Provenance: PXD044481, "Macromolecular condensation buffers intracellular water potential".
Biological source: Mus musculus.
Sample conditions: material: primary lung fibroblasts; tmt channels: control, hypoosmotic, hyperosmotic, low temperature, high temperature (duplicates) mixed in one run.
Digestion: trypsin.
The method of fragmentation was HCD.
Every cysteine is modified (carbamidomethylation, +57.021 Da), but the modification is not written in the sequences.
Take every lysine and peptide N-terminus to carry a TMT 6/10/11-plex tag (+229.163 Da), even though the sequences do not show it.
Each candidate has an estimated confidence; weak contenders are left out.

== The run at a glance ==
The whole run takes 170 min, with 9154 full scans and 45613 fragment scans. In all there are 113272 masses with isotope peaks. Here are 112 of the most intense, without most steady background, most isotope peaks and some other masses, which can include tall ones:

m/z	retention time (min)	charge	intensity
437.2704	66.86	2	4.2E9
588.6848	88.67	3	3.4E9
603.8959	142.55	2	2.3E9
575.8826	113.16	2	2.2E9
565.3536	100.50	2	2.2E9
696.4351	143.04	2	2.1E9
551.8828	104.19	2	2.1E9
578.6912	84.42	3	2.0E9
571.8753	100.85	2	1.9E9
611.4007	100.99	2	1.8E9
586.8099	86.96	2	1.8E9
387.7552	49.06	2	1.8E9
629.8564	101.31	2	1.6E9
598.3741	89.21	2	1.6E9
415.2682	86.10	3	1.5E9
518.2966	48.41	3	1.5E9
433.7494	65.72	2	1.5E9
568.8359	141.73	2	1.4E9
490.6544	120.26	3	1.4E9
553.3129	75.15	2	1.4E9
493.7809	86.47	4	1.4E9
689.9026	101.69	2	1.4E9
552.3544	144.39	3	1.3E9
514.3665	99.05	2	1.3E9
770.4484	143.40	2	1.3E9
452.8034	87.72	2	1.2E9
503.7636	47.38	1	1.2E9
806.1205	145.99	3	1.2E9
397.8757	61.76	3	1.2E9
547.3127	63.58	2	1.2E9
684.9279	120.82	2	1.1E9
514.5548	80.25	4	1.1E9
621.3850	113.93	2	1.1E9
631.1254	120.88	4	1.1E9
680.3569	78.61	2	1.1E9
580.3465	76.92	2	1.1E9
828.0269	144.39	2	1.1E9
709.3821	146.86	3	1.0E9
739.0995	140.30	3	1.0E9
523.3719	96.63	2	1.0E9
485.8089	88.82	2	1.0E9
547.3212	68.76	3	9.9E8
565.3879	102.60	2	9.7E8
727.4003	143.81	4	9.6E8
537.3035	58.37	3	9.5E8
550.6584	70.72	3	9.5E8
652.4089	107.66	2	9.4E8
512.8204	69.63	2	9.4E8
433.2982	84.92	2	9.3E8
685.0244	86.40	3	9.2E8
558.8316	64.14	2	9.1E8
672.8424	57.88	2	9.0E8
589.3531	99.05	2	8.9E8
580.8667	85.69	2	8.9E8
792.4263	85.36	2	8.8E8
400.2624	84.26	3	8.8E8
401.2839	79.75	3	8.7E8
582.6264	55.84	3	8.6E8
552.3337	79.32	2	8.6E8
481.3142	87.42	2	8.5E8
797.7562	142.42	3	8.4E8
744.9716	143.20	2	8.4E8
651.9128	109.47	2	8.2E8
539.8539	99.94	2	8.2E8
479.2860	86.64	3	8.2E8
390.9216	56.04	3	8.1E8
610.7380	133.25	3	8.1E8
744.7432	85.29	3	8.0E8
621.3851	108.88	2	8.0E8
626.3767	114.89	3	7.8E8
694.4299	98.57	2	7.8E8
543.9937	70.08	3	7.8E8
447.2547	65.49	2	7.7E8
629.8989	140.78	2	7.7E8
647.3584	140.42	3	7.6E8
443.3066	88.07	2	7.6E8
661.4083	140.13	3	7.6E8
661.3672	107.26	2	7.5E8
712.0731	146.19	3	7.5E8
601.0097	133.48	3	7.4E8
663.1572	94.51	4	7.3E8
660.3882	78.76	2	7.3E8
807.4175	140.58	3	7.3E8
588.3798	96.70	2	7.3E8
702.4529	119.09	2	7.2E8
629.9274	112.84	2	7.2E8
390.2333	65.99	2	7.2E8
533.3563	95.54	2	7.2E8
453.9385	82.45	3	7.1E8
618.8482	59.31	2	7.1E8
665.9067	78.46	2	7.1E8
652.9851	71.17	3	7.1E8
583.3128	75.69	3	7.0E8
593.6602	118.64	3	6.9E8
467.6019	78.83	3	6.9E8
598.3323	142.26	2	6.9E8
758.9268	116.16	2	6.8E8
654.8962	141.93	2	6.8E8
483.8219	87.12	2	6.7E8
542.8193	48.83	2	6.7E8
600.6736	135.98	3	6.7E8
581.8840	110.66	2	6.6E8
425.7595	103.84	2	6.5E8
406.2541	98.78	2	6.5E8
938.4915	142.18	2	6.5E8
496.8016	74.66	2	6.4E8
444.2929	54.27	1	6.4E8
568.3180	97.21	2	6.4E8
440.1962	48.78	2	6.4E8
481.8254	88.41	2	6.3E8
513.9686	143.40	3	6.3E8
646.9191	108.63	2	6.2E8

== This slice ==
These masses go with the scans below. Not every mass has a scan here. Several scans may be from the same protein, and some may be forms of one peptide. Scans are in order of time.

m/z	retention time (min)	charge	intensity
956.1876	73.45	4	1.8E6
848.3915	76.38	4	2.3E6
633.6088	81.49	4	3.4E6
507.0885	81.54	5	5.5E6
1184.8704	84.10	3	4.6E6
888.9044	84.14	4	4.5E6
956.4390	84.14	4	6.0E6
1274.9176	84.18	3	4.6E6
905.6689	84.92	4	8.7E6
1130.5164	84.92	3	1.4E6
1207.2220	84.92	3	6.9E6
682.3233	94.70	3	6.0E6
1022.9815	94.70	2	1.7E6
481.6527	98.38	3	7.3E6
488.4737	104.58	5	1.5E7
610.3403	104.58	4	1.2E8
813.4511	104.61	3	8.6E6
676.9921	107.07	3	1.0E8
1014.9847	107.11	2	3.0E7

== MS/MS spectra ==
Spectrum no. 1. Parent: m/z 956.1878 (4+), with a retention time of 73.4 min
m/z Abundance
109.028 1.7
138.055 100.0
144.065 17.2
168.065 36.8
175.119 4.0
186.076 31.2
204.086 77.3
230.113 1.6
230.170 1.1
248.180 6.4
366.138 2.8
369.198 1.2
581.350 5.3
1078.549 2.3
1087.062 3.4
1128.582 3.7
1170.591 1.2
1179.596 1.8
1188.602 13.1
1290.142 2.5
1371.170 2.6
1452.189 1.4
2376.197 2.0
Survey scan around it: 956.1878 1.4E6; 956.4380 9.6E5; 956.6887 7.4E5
Putative IDs: unidentified

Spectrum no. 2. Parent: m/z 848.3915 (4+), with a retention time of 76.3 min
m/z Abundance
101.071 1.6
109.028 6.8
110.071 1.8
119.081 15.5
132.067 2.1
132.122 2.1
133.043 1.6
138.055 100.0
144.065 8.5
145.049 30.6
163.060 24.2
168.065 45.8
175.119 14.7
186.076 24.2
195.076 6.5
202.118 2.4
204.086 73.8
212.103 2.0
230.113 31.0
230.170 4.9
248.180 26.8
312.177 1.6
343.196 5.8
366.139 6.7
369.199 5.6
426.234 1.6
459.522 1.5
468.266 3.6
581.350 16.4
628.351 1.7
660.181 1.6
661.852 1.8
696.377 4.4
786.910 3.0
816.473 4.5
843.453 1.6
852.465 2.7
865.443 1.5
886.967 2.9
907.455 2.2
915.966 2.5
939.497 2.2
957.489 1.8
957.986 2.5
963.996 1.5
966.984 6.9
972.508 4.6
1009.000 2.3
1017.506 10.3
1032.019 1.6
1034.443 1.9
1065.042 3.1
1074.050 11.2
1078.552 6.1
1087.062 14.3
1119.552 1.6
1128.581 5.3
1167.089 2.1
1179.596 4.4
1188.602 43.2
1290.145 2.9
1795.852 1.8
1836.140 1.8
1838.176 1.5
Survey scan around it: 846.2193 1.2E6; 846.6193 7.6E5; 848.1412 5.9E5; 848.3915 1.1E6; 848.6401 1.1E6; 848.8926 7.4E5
Putative IDs:
  TQLTCSLN[Glycan:HexNAc2Hex5]SSGVDIVGHR with an M+1 precursor | 90%
Protein: Basigin (Bsg, P18572)
Peak labels: Imm-Q 101.071 | Imm-H 110.071 | Imm-C(cam) 133.043 | ox HexNAc fragment 138.055 | ox HexNAc fragment 144.065 | ox HexNAc-2H2O 168.065 | y1 175.119 | ox HexNAc-H2O 186.076 | ox HexNAc 204.086 | whole tag 230.170 | y2 312.177 | QLT internal 343.196 | ox HexHexNAc 366.139 | y3 369.199 | y4 468.266 | y5 581.350 | y6 696.377 | y8 852.465 | y9 939.497 | Y0(2+) 1087.062 | Y1(2+) 1188.602 | Y2(2+) 1290.145

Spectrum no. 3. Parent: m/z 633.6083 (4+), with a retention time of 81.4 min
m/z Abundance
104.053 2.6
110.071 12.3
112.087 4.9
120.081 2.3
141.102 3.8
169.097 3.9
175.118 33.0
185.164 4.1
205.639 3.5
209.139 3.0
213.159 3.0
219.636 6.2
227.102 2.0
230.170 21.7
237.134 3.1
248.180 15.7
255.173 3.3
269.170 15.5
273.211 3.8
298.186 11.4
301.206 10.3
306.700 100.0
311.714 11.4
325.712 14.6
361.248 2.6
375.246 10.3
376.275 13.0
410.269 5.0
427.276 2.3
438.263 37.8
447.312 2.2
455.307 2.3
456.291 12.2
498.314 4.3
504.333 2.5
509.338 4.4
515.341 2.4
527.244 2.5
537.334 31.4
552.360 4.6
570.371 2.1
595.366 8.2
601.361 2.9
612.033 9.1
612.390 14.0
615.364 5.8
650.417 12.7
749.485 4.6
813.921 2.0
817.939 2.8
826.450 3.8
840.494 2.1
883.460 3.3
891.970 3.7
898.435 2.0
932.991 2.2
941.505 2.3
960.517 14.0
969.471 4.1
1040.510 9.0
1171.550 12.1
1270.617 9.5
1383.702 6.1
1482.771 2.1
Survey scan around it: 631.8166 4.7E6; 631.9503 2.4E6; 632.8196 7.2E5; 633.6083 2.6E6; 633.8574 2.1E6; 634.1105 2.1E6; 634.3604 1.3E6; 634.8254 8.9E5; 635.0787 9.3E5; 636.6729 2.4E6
Putative IDs:
  AHVIVMAATNRPNSIDPALRR | 99%
Protein: Transitional endoplasmic reticulum ATPase (Vcp, Q01853)
Peak labels: Imm-M 104.053 | Imm-H 110.071 | Imm-R-NH3 112.087 | PA-CO internal 141.102 | PA internal 169.097 | y1 175.118 | VI-CO internal 185.164 | HV-CO internal 209.139 | VI internal 213.159 | b2(2+) 219.636 | whole tag 230.170 | HV internal 237.134 | b3(2+) 269.170 | a1 273.211 | y5-NH3(2+) 298.186 | b1 301.206 | y5(2+) 306.700 | b4(2+) 325.712 | b5(2+) 375.246 | a2 410.269 | y3-NH3 427.276 | b2 438.263 | y4-NH3 498.314 | a3 509.338 | y4 515.341 | PNSID internal 527.244 | b3 537.334 | y5-NH3 595.366 | y5 612.390 | b4 650.417 | b5 749.485 | y15-NH3(2+) 817.939 | y15(2+) 826.450 | y16-NH3(2+) 883.460 | y16(2+) 891.970 | y17-NH3(2+) 932.991 | y17(2+) 941.505 | b16(2+) 960.517

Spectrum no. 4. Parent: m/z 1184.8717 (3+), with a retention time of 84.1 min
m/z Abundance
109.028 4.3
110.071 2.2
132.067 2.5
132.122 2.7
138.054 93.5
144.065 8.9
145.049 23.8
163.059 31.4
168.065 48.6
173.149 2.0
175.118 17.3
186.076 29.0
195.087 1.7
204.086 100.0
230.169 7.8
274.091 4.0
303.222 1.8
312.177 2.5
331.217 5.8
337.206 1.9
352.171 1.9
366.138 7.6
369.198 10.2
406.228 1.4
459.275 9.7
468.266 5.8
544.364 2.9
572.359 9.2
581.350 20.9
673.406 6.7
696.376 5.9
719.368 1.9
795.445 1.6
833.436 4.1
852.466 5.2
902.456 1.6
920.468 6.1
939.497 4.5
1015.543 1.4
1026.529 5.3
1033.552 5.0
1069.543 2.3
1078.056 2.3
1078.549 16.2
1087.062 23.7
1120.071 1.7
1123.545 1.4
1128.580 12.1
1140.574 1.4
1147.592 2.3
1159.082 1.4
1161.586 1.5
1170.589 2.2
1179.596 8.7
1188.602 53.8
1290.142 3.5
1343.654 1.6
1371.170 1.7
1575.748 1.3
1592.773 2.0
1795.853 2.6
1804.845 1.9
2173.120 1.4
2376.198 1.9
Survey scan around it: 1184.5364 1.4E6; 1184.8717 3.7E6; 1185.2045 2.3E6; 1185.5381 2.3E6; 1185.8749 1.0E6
Putative IDs:
  TQLTCSLN[Glycan:HexNAc2Hex6]SSGVDIVGHR with an M+1 precursor | 90%
Protein: Basigin (Bsg, P18572)
Peak labels: Imm-H 110.071 | ox HexNAc fragment 138.054 | ox HexNAc fragment 144.065 | ox HexNAc-2H2O 168.065 | y1 175.118 | ox HexNAc-H2O 186.076 | GH internal 195.087 | ox HexNAc 204.086 | whole tag 230.169 | a1 303.222 | y2 312.177 | b1 331.217 | y3-NH3 352.171 | ox HexHexNAc 366.138 | y3 369.198 | b2 459.275 | y4 468.266 | a3 544.364 | b3 572.359 | y5 581.350 | b4 673.406 | y6 696.376 | y7 795.445 | b5 833.436 | y8 852.466 | b6-H2O 902.456 | b6 920.468 | y9 939.497 | b7-H2O 1015.543 | y10 1026.529 | b7 1033.552 | Y0(2+) 1087.062 | y11-NH3 1123.545 | y11 1140.574 | b8 1147.592 | Y1(2+) 1188.602 | Y2(2+) 1290.142 | Y3(2+) 1371.170 | b13-NH3 1575.748 | b13 1592.773 | Y0 2173.120 | Y1 2376.198

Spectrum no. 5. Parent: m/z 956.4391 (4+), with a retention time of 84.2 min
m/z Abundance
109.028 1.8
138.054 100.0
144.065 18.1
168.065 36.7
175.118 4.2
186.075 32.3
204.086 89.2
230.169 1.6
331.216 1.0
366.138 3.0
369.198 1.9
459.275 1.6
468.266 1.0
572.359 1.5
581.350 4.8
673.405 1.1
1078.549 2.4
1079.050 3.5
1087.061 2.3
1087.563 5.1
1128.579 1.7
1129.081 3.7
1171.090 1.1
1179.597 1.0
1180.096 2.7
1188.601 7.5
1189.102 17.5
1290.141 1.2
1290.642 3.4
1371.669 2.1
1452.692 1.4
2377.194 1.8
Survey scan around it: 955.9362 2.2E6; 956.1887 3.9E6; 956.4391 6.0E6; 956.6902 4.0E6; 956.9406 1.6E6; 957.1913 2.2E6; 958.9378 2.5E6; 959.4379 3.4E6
Putative IDs:
  TQLTCSLNSSGVDIVGHR with an N-glycan of about 1648 Da, composition not settled, taking the precursor as the M+2 isotope peak | 90%
Protein: Basigin (Bsg, P18572)
Peak labels: ox HexNAc fragment 138.054 | ox HexNAc fragment 144.065 | ox HexNAc-2H2O 168.065 | y1 175.118 | ox HexNAc-H2O 186.075 | ox HexNAc 204.086 | whole tag 230.169 | b1 331.216 | ox HexHexNAc 366.138 | y3 369.198 | b2 459.275 | y4 468.266 | b3 572.359 | y5 581.350 | b4 673.405 | Y0(2+) 1087.061 | Y0(2+)+i 1087.563 | Y1(2+) 1188.601 | Y1(2+)+i 1189.102 | Y2(2+) 1290.141 | Y2(2+)+i 1290.642

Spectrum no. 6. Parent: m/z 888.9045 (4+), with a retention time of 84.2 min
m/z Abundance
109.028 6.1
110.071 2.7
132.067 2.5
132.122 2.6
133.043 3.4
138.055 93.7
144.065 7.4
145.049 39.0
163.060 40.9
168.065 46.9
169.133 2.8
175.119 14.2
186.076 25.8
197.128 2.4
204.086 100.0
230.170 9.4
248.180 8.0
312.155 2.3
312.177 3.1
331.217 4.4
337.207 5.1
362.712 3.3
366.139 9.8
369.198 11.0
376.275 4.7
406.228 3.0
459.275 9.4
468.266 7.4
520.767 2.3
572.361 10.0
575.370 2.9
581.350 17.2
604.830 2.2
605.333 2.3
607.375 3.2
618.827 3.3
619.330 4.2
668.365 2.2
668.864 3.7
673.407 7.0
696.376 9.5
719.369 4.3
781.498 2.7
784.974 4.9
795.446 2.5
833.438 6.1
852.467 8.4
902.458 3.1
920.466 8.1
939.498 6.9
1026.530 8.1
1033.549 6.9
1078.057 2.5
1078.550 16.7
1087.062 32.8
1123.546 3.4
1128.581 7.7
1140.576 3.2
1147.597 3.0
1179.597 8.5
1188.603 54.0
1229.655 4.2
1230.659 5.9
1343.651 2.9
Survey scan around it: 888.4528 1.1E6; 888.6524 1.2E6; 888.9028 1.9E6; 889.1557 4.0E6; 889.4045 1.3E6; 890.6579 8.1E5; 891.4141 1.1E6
Putative IDs:
  TQLTCSLN[Glycan:HexNAc2Hex6]SSGVDIVGHR with an M+1 precursor | 90%
Protein: Basigin (Bsg, P18572)
Peak labels: Imm-H 110.071 | Imm-C(cam) 133.043 | ox HexNAc fragment 138.055 | ox HexNAc fragment 144.065 | ox HexNAc-2H2O 168.065 | y1 175.119 | ox HexNAc-H2O 186.076 | ox HexNAc 204.086 | whole tag 230.170 | y2 312.177 | b1 331.217 | ox HexHexNAc 366.139 | y3 369.198 | b2 459.275 | y4 468.266 | b3 572.361 | y5 581.350 | b4 673.407 | y6 696.376 | y7 795.446 | b5 833.438 | y8 852.467 | b6-H2O 902.458 | b6 920.466 | y9 939.498 | y10 1026.530 | b7 1033.549 | Y0(2+) 1087.062 | y11-NH3 1123.546 | y11 1140.576 | b8 1147.597 | Y1(2+) 1188.603

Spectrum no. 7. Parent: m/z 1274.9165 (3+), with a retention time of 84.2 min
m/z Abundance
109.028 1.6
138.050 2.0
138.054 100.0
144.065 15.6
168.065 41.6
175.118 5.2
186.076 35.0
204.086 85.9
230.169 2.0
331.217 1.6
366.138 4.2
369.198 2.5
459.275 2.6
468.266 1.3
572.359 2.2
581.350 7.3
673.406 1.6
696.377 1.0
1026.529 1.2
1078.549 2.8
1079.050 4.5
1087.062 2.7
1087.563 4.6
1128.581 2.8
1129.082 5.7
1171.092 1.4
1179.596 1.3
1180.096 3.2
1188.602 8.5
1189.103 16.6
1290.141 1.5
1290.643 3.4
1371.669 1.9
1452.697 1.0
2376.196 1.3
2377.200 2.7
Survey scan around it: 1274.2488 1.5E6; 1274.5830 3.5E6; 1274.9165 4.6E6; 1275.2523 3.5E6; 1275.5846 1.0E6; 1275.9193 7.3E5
Putative IDs:
  TQLTCSLNSSGVDIVGHR with an N-glycan of about 1648 Da, composition not settled, taking the precursor as the M+2 isotope peak | 90%
Protein: Basigin (Bsg, P18572)
Peak labels: ox HexNAc fragment 138.054 | ox HexNAc fragment 144.065 | ox HexNAc-2H2O 168.065 | y1 175.118 | ox HexNAc-H2O 186.076 | ox HexNAc 204.086 | whole tag 230.169 | b1 331.217 | ox HexHexNAc 366.138 | y3 369.198 | b2 459.275 | y4 468.266 | b3 572.359 | y5 581.350 | b4 673.406 | y6 696.377 | y10 1026.529 | Y0(2+) 1087.062 | Y0(2+)+i 1087.563 | Y1(2+) 1188.602 | Y1(2+)+i 1189.103 | Y2(2+) 1290.141 | Y2(2+)+i 1290.643 | Y1 2376.196 | Y1+i 2377.200

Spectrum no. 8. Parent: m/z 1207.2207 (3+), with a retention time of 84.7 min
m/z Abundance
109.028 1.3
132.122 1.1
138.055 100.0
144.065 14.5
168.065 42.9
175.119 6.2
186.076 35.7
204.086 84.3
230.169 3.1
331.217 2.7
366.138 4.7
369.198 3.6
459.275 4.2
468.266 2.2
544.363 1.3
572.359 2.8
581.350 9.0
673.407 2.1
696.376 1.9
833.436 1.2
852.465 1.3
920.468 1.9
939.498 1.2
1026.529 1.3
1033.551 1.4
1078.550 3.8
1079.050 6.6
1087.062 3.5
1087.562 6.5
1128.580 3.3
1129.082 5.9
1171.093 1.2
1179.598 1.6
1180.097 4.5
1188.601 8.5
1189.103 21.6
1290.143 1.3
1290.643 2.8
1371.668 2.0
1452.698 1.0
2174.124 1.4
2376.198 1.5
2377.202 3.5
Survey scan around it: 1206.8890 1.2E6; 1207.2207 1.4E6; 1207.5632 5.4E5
Putative IDs:
  TQLTCSLNSSGVDIVGHR, glycosylated (about 1445 Da of glycan, composition uncertain), taking the precursor as the M+2 isotope peak | 90%
Protein: Basigin (Bsg, P18572)
Peak labels: ox HexNAc fragment 138.055 | ox HexNAc fragment 144.065 | ox HexNAc-2H2O 168.065 | y1 175.119 | ox HexNAc-H2O 186.076 | ox HexNAc 204.086 | whole tag 230.169 | b1 331.217 | ox HexHexNAc 366.138 | y3 369.198 | b2 459.275 | y4 468.266 | a3 544.363 | b3 572.359 | y5 581.350 | b4 673.407 | y6 696.376 | b5 833.436 | y8 852.465 | b6 920.468 | y9 939.498 | y10 1026.529 | b7 1033.551 | Y0(2+) 1087.062 | Y0(2+)+i 1087.562 | Y1(2+) 1188.601 | Y1(2+)+i 1189.103 | Y2(2+) 1290.143 | Y2(2+)+i 1290.643 | Y1 2376.198 | Y1+i 2377.202

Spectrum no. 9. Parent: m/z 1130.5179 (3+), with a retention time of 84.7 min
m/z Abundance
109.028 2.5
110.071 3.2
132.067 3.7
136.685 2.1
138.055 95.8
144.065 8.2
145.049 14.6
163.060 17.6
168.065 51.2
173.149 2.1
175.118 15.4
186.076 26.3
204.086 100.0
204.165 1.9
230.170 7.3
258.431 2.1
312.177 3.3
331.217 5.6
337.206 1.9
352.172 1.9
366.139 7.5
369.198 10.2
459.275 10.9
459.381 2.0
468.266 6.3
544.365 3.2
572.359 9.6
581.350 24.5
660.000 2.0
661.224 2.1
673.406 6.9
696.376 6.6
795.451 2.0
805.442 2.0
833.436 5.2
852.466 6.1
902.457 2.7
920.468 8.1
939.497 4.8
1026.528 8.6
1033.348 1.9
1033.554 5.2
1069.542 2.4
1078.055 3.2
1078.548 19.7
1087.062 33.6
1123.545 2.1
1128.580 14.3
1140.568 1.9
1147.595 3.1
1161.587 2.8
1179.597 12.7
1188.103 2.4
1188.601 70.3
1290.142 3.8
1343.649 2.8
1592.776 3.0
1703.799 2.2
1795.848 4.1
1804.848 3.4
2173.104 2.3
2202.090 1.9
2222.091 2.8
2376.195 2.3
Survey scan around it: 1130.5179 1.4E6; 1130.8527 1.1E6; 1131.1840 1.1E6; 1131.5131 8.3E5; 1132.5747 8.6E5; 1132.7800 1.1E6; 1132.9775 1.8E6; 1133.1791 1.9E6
Putative IDs:
  TQLTCSLN[Glycan:HexNAc2Hex5]SSGVDIVGHR | 90%
Protein: Basigin (Bsg, P18572)
Peak labels: Imm-H 110.071 | ox HexNAc fragment 138.055 | ox HexNAc fragment 144.065 | ox HexNAc-2H2O 168.065 | y1 175.118 | ox HexNAc-H2O 186.076 | ox HexNAc 204.086 | whole tag 230.170 | y2 312.177 | b1 331.217 | y3-NH3 352.172 | ox HexHexNAc 366.139 | y3 369.198 | b2 459.275 | y4 468.266 | a3 544.365 | b3 572.359 | y5 581.350 | b4 673.406 | y6 696.376 | y7 795.451 | a5 805.442 | b5 833.436 | y8 852.466 | b6-H2O 902.457 | b6 920.468 | y9 939.497 | y10 1026.528 | b7 1033.554 | Y0(2+) 1087.062 | y11-NH3 1123.545 | y11 1140.568 | b8 1147.595 | Y1(2+) 1188.601 | Y2(2+) 1290.142 | b13 1592.776 | Y0 2173.104 | Y1 2376.195

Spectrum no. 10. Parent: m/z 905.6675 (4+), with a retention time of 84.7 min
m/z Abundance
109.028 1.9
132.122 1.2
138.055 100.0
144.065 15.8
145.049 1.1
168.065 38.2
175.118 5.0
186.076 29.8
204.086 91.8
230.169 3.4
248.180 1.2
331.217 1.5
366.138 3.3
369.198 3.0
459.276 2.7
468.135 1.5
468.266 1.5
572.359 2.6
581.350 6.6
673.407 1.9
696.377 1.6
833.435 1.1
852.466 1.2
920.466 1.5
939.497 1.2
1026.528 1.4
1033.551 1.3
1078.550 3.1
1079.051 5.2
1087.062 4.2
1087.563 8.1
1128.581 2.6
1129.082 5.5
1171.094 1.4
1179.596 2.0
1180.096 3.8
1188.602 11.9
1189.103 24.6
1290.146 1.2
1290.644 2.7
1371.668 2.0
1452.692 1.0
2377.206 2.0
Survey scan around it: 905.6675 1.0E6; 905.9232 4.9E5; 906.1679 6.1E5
Putative IDs:
  TQLTCSLNSSGVDIVGHR plus an N-glycan near 1445 Da; its composition is open, taking the precursor as the M+2 isotope peak | 90%
Protein: Basigin (Bsg, P18572)
Peak labels: ox HexNAc fragment 138.055 | ox HexNAc fragment 144.065 | ox HexNAc-2H2O 168.065 | y1 175.118 | ox HexNAc-H2O 186.076 | ox HexNAc 204.086 | whole tag 230.169 | b1 331.217 | ox HexHexNAc 366.138 | y3 369.198 | b2 459.276 | y4 468.266 | b3 572.359 | y5 581.350 | b4 673.407 | y6 696.377 | b5 833.435 | y8 852.466 | b6 920.466 | y9 939.497 | y10 1026.528 | b7 1033.551 | Y0(2+) 1087.062 | Y0(2+)+i 1087.563 | Y1(2+) 1188.602 | Y1(2+)+i 1189.103 | Y2(2+) 1290.146 | Y2(2+)+i 1290.644

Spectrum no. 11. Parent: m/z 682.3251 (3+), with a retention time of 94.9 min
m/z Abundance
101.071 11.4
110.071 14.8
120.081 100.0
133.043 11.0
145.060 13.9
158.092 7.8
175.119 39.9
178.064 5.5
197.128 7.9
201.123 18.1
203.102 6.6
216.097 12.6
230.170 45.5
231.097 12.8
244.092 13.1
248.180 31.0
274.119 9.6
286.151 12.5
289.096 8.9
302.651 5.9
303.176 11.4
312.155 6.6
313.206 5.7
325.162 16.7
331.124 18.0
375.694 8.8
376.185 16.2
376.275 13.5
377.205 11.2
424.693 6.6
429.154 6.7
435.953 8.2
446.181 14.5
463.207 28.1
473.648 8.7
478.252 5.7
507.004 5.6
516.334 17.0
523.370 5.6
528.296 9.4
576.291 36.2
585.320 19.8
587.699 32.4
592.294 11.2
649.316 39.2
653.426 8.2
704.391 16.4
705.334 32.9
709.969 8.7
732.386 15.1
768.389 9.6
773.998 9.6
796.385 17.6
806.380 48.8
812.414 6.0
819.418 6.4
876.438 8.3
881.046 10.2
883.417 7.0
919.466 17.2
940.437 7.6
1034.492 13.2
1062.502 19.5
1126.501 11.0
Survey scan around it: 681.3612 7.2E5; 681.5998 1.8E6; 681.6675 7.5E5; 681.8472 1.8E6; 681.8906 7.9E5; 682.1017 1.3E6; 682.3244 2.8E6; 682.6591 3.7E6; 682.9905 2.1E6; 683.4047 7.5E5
Putative IDs:
  M[Oxidation]TNGFSGADLTEICQR | 99%
Protein: Transitional endoplasmic reticulum ATPase (Vcp, Q01853)
Peak labels: Imm-Q 101.071 | Imm-F 120.081 | Imm-C(cam) 133.043 | SG internal 145.060 | y1-NH3 158.092 | y1 175.119 | TE-CO internal 203.102 | TN internal 216.097 | whole tag 230.170 | TE internal 231.097 | GAD internal 244.092 | IC internal 274.119 | y2-NH3 286.151 | CQ internal 289.096 | y2 303.176 | SGAD internal 331.124 | b1 377.205 | y3-NH3 446.181 | y3 463.207 | b2 478.252 | b3-CH4SO 528.296 | y4 576.291 | b4-CH4SO 585.320 | b3 592.294 | b4 649.316 | y5 705.334 | b5-CH4SO 732.386 | a5 768.389 | b5 796.385 | y6 806.380 | b6-CH4SO 819.418 | b7-CH4SO 876.438 | b6 883.417 | y7 919.466 | b7 940.437 | y8 1034.492 | b9-CH4SO 1062.502 | b9 1126.501

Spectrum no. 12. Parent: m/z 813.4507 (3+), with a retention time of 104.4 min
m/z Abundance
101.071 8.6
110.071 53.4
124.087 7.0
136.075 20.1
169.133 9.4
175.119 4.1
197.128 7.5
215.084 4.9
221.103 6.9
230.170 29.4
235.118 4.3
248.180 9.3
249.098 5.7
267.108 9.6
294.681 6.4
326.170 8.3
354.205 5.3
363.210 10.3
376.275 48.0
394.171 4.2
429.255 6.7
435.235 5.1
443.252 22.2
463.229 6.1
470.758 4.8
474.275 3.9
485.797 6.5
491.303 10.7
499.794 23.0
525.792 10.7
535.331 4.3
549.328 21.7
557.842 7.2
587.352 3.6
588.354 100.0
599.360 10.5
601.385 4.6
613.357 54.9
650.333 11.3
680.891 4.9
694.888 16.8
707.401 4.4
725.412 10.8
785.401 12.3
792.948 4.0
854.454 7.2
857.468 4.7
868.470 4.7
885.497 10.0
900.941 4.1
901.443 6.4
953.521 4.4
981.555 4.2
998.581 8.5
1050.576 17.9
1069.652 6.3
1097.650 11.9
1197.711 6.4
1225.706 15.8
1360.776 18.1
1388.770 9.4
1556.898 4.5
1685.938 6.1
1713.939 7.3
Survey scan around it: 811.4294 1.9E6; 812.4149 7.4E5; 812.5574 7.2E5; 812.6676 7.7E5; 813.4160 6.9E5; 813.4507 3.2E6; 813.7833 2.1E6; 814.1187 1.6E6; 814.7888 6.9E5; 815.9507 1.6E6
Putative IDs:
  RELQELVQYPVEHPDK | 99%
Protein: Transitional endoplasmic reticulum ATPase (Vcp, Q01853)
Peak labels: Imm-Q 101.071 | Imm-H 110.071 | Imm-Y 136.075 | PV-CO internal 169.133 | PV internal 197.128 | whole tag 230.170 | HP internal 235.118 | EH-H2O internal 249.098 | EH internal 267.108 | y3(2+) 294.681 | PVE internal 326.170 | y4-H2O(2+) 354.205 | y4(2+) 363.210 | y1 376.275 | b5(2+) 443.252 | PVEH internal 463.229 | y2-NH3 474.275 | y2 491.303 | b6(2+) 499.794 | y7(2+) 525.792 | b7(2+) 549.328 | y3 588.354 | b8(2+) 613.357 | b9(2+) 694.888 | y4-H2O 707.401 | y4 725.412 | b11(2+) 792.948 | y5 854.454 | b12(2+) 857.468 | b5-NH3 868.470 | b5 885.497 | y6 953.521 | b6-NH3 981.555 | b6 998.581 | y7 1050.576 | a7 1069.652 | b7 1097.650 | a8 1197.711 | b8 1225.706 | a9 1360.776 | b9 1388.770 | a12 1685.938 | b12 1713.939

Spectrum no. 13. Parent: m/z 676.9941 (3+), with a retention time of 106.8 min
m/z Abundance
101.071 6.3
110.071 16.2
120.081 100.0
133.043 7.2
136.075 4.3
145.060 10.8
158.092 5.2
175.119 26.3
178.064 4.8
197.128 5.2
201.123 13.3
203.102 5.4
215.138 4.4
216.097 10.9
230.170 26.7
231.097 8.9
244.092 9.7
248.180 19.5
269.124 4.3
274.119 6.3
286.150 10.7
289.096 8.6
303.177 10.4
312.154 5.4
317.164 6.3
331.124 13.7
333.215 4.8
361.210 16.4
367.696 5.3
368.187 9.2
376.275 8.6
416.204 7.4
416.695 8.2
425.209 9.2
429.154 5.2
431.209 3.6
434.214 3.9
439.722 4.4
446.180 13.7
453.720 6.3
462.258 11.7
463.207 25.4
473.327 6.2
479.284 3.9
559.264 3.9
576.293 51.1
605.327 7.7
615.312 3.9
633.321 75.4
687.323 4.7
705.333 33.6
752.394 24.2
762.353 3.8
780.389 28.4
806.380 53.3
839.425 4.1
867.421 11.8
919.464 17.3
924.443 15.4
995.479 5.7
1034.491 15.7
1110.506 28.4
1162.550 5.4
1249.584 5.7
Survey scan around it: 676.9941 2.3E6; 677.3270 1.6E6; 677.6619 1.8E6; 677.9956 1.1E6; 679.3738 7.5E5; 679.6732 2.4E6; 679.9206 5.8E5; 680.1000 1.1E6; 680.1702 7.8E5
Against scan 11, the neutral mass is about 15.99 Da lighter. The peaks in common include that scan's y1, y2, y3, y5, y6, y7 and y8. Shifted by that mass: scan 11's b1 to 361.210, b2 to 462.258, b4 to 633.321, b5 to 780.389, b6 to 867.421.
Putative IDs:
  MTNGFSGADLTEICQR | 99%
Protein: Transitional endoplasmic reticulum ATPase (Vcp, Q01853)
Peak labels: Imm-Q 101.071 | Imm-F 120.081 | Imm-C(cam) 133.043 | SG internal 145.060 | y1-NH3 158.092 | y1 175.119 | LT-H2O internal 197.128 | TE-CO internal 203.102 | LT internal 215.138 | TN internal 216.097 | whole tag 230.170 | TE internal 231.097 | GAD internal 244.092 | IC internal 274.119 | y2-NH3 286.150 | CQ internal 289.096 | y2 303.177 | SGAD internal 331.124 | a1 333.215 | b1 361.210 | y3-NH3 446.180 | b2 462.258 | y3 463.207 | a4 605.327 | b4-H2O 615.312 | b4 633.321 | y5-H2O 687.323 | y5 705.333 | a5 752.394 | b5 780.389 | y6 806.380 | a6 839.425 | b6 867.421 | y7 919.464 | b7 924.443 | b8 995.479 | y8 1034.491 | b9 1110.506 | y10 1162.550 | y11 1249.584

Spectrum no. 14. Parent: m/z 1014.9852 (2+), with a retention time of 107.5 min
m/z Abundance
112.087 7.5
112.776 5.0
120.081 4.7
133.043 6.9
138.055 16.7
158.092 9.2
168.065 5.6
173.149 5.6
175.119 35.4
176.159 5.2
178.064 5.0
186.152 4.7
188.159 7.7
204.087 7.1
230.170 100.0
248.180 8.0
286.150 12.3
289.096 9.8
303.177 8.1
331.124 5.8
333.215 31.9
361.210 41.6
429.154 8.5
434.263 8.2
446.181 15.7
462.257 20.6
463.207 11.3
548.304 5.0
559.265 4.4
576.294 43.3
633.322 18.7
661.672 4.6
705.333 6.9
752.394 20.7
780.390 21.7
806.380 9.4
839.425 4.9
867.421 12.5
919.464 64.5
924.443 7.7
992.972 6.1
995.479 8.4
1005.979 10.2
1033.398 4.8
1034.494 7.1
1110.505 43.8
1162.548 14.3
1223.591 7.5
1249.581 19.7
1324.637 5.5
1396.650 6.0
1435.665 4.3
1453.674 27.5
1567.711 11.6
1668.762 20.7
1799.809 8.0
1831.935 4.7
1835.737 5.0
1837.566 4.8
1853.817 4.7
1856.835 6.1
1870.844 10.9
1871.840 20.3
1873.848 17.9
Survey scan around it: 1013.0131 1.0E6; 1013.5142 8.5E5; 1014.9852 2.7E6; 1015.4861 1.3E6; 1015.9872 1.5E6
Same neutral mass as scan 13, in a different charge state. Recurring here: scan 13's y2, y3, y5, y6, y7, y8, y10 and y11.
Putative IDs:
  MTNGFSGADLTEICQR | 99%
Protein: Transitional endoplasmic reticulum ATPase (Vcp, Q01853)
Peak labels: Imm-R-NH3 112.087 | Imm-F 120.081 | Imm-C(cam) 133.043 | y1-NH3 158.092 | y1 175.119 | whole tag 230.170 | y2-NH3 286.150 | CQ internal 289.096 | y2 303.177 | SGAD internal 331.124 | a1 333.215 | b1 361.210 | a2 434.263 | y3-NH3 446.181 | b2 462.257 | y3 463.207 | a3 548.304 | b3 576.294 | b4 633.322 | y5 705.333 | a5 752.394 | b5 780.390 | y6 806.380 | a6 839.425 | b6 867.421 | y7 919.464 | b7 924.443 | b8 995.479 | p-H2O(2+) 1005.979 | y8 1034.494 | b9 1110.505 | y10 1162.548 | b10 1223.591 | y11 1249.581 | b11 1324.637 | y12 1396.650 | b12-H2O 1435.665 | b12 1453.674 | y14 1567.711 | y15 1668.762

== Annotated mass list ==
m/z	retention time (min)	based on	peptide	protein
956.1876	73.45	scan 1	not assigned	-
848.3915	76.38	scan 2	TQLTCSLN[Glycan:HexNAc2Hex5]SSGVDIVGHR with an M+1 precursor	Bsg
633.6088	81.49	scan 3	AHVIVMAATNRPNSIDPALRR	Vcp
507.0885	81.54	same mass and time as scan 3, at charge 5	AHVIVMAATNRPNSIDPALRR	Vcp
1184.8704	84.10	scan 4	TQLTCSLN[Glycan:HexNAc2Hex6]SSGVDIVGHR with an M+1 precursor	Bsg
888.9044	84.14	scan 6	TQLTCSLN[Glycan:HexNAc2Hex6]SSGVDIVGHR with an M+1 precursor	Bsg
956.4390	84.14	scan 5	TQLTCSLNSSGVDIVGHR with an N-glycan of about 1648 Da, composition not settled, taking the precursor as the M+2 isotope peak	Bsg
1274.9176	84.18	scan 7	TQLTCSLNSSGVDIVGHR with an N-glycan of about 1648 Da, composition not settled, taking the precursor as the M+2 isotope peak	Bsg
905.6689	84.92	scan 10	TQLTCSLNSSGVDIVGHR with an N-glycan of about 1445 Da, composition not settled, taking the precursor as the M+2 isotope peak	Bsg
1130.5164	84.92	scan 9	TQLTCSLN[Glycan:HexNAc2Hex5]SSGVDIVGHR	Bsg
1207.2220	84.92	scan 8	TQLTCSLNSSGVDIVGHR carrying about 1445 Da of N-glycan of unsettled composition, taking the precursor as the M+2 isotope peak	Bsg
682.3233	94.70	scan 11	M[Oxidation]TNGFSGADLTEICQR	Vcp
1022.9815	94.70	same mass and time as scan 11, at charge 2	M[Oxidation]TNGFSGADLTEICQR	Vcp
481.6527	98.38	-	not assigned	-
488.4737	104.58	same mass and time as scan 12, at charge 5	RELQELVQYPVEHPDK	Vcp
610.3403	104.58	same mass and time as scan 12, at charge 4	RELQELVQYPVEHPDK	Vcp
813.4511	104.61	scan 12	RELQELVQYPVEHPDK	Vcp
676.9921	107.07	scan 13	MTNGFSGADLTEICQR	Vcp
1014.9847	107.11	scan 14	MTNGFSGADLTEICQR	Vcp

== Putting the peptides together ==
- Scans 3, 11, 12, 13 and 14: 3 peptides of Transitional endoplasmic reticulum ATPase (Vcp, Q01853). These scans cover residues 339-359, 487-502 and 678-693 of its 806 residues.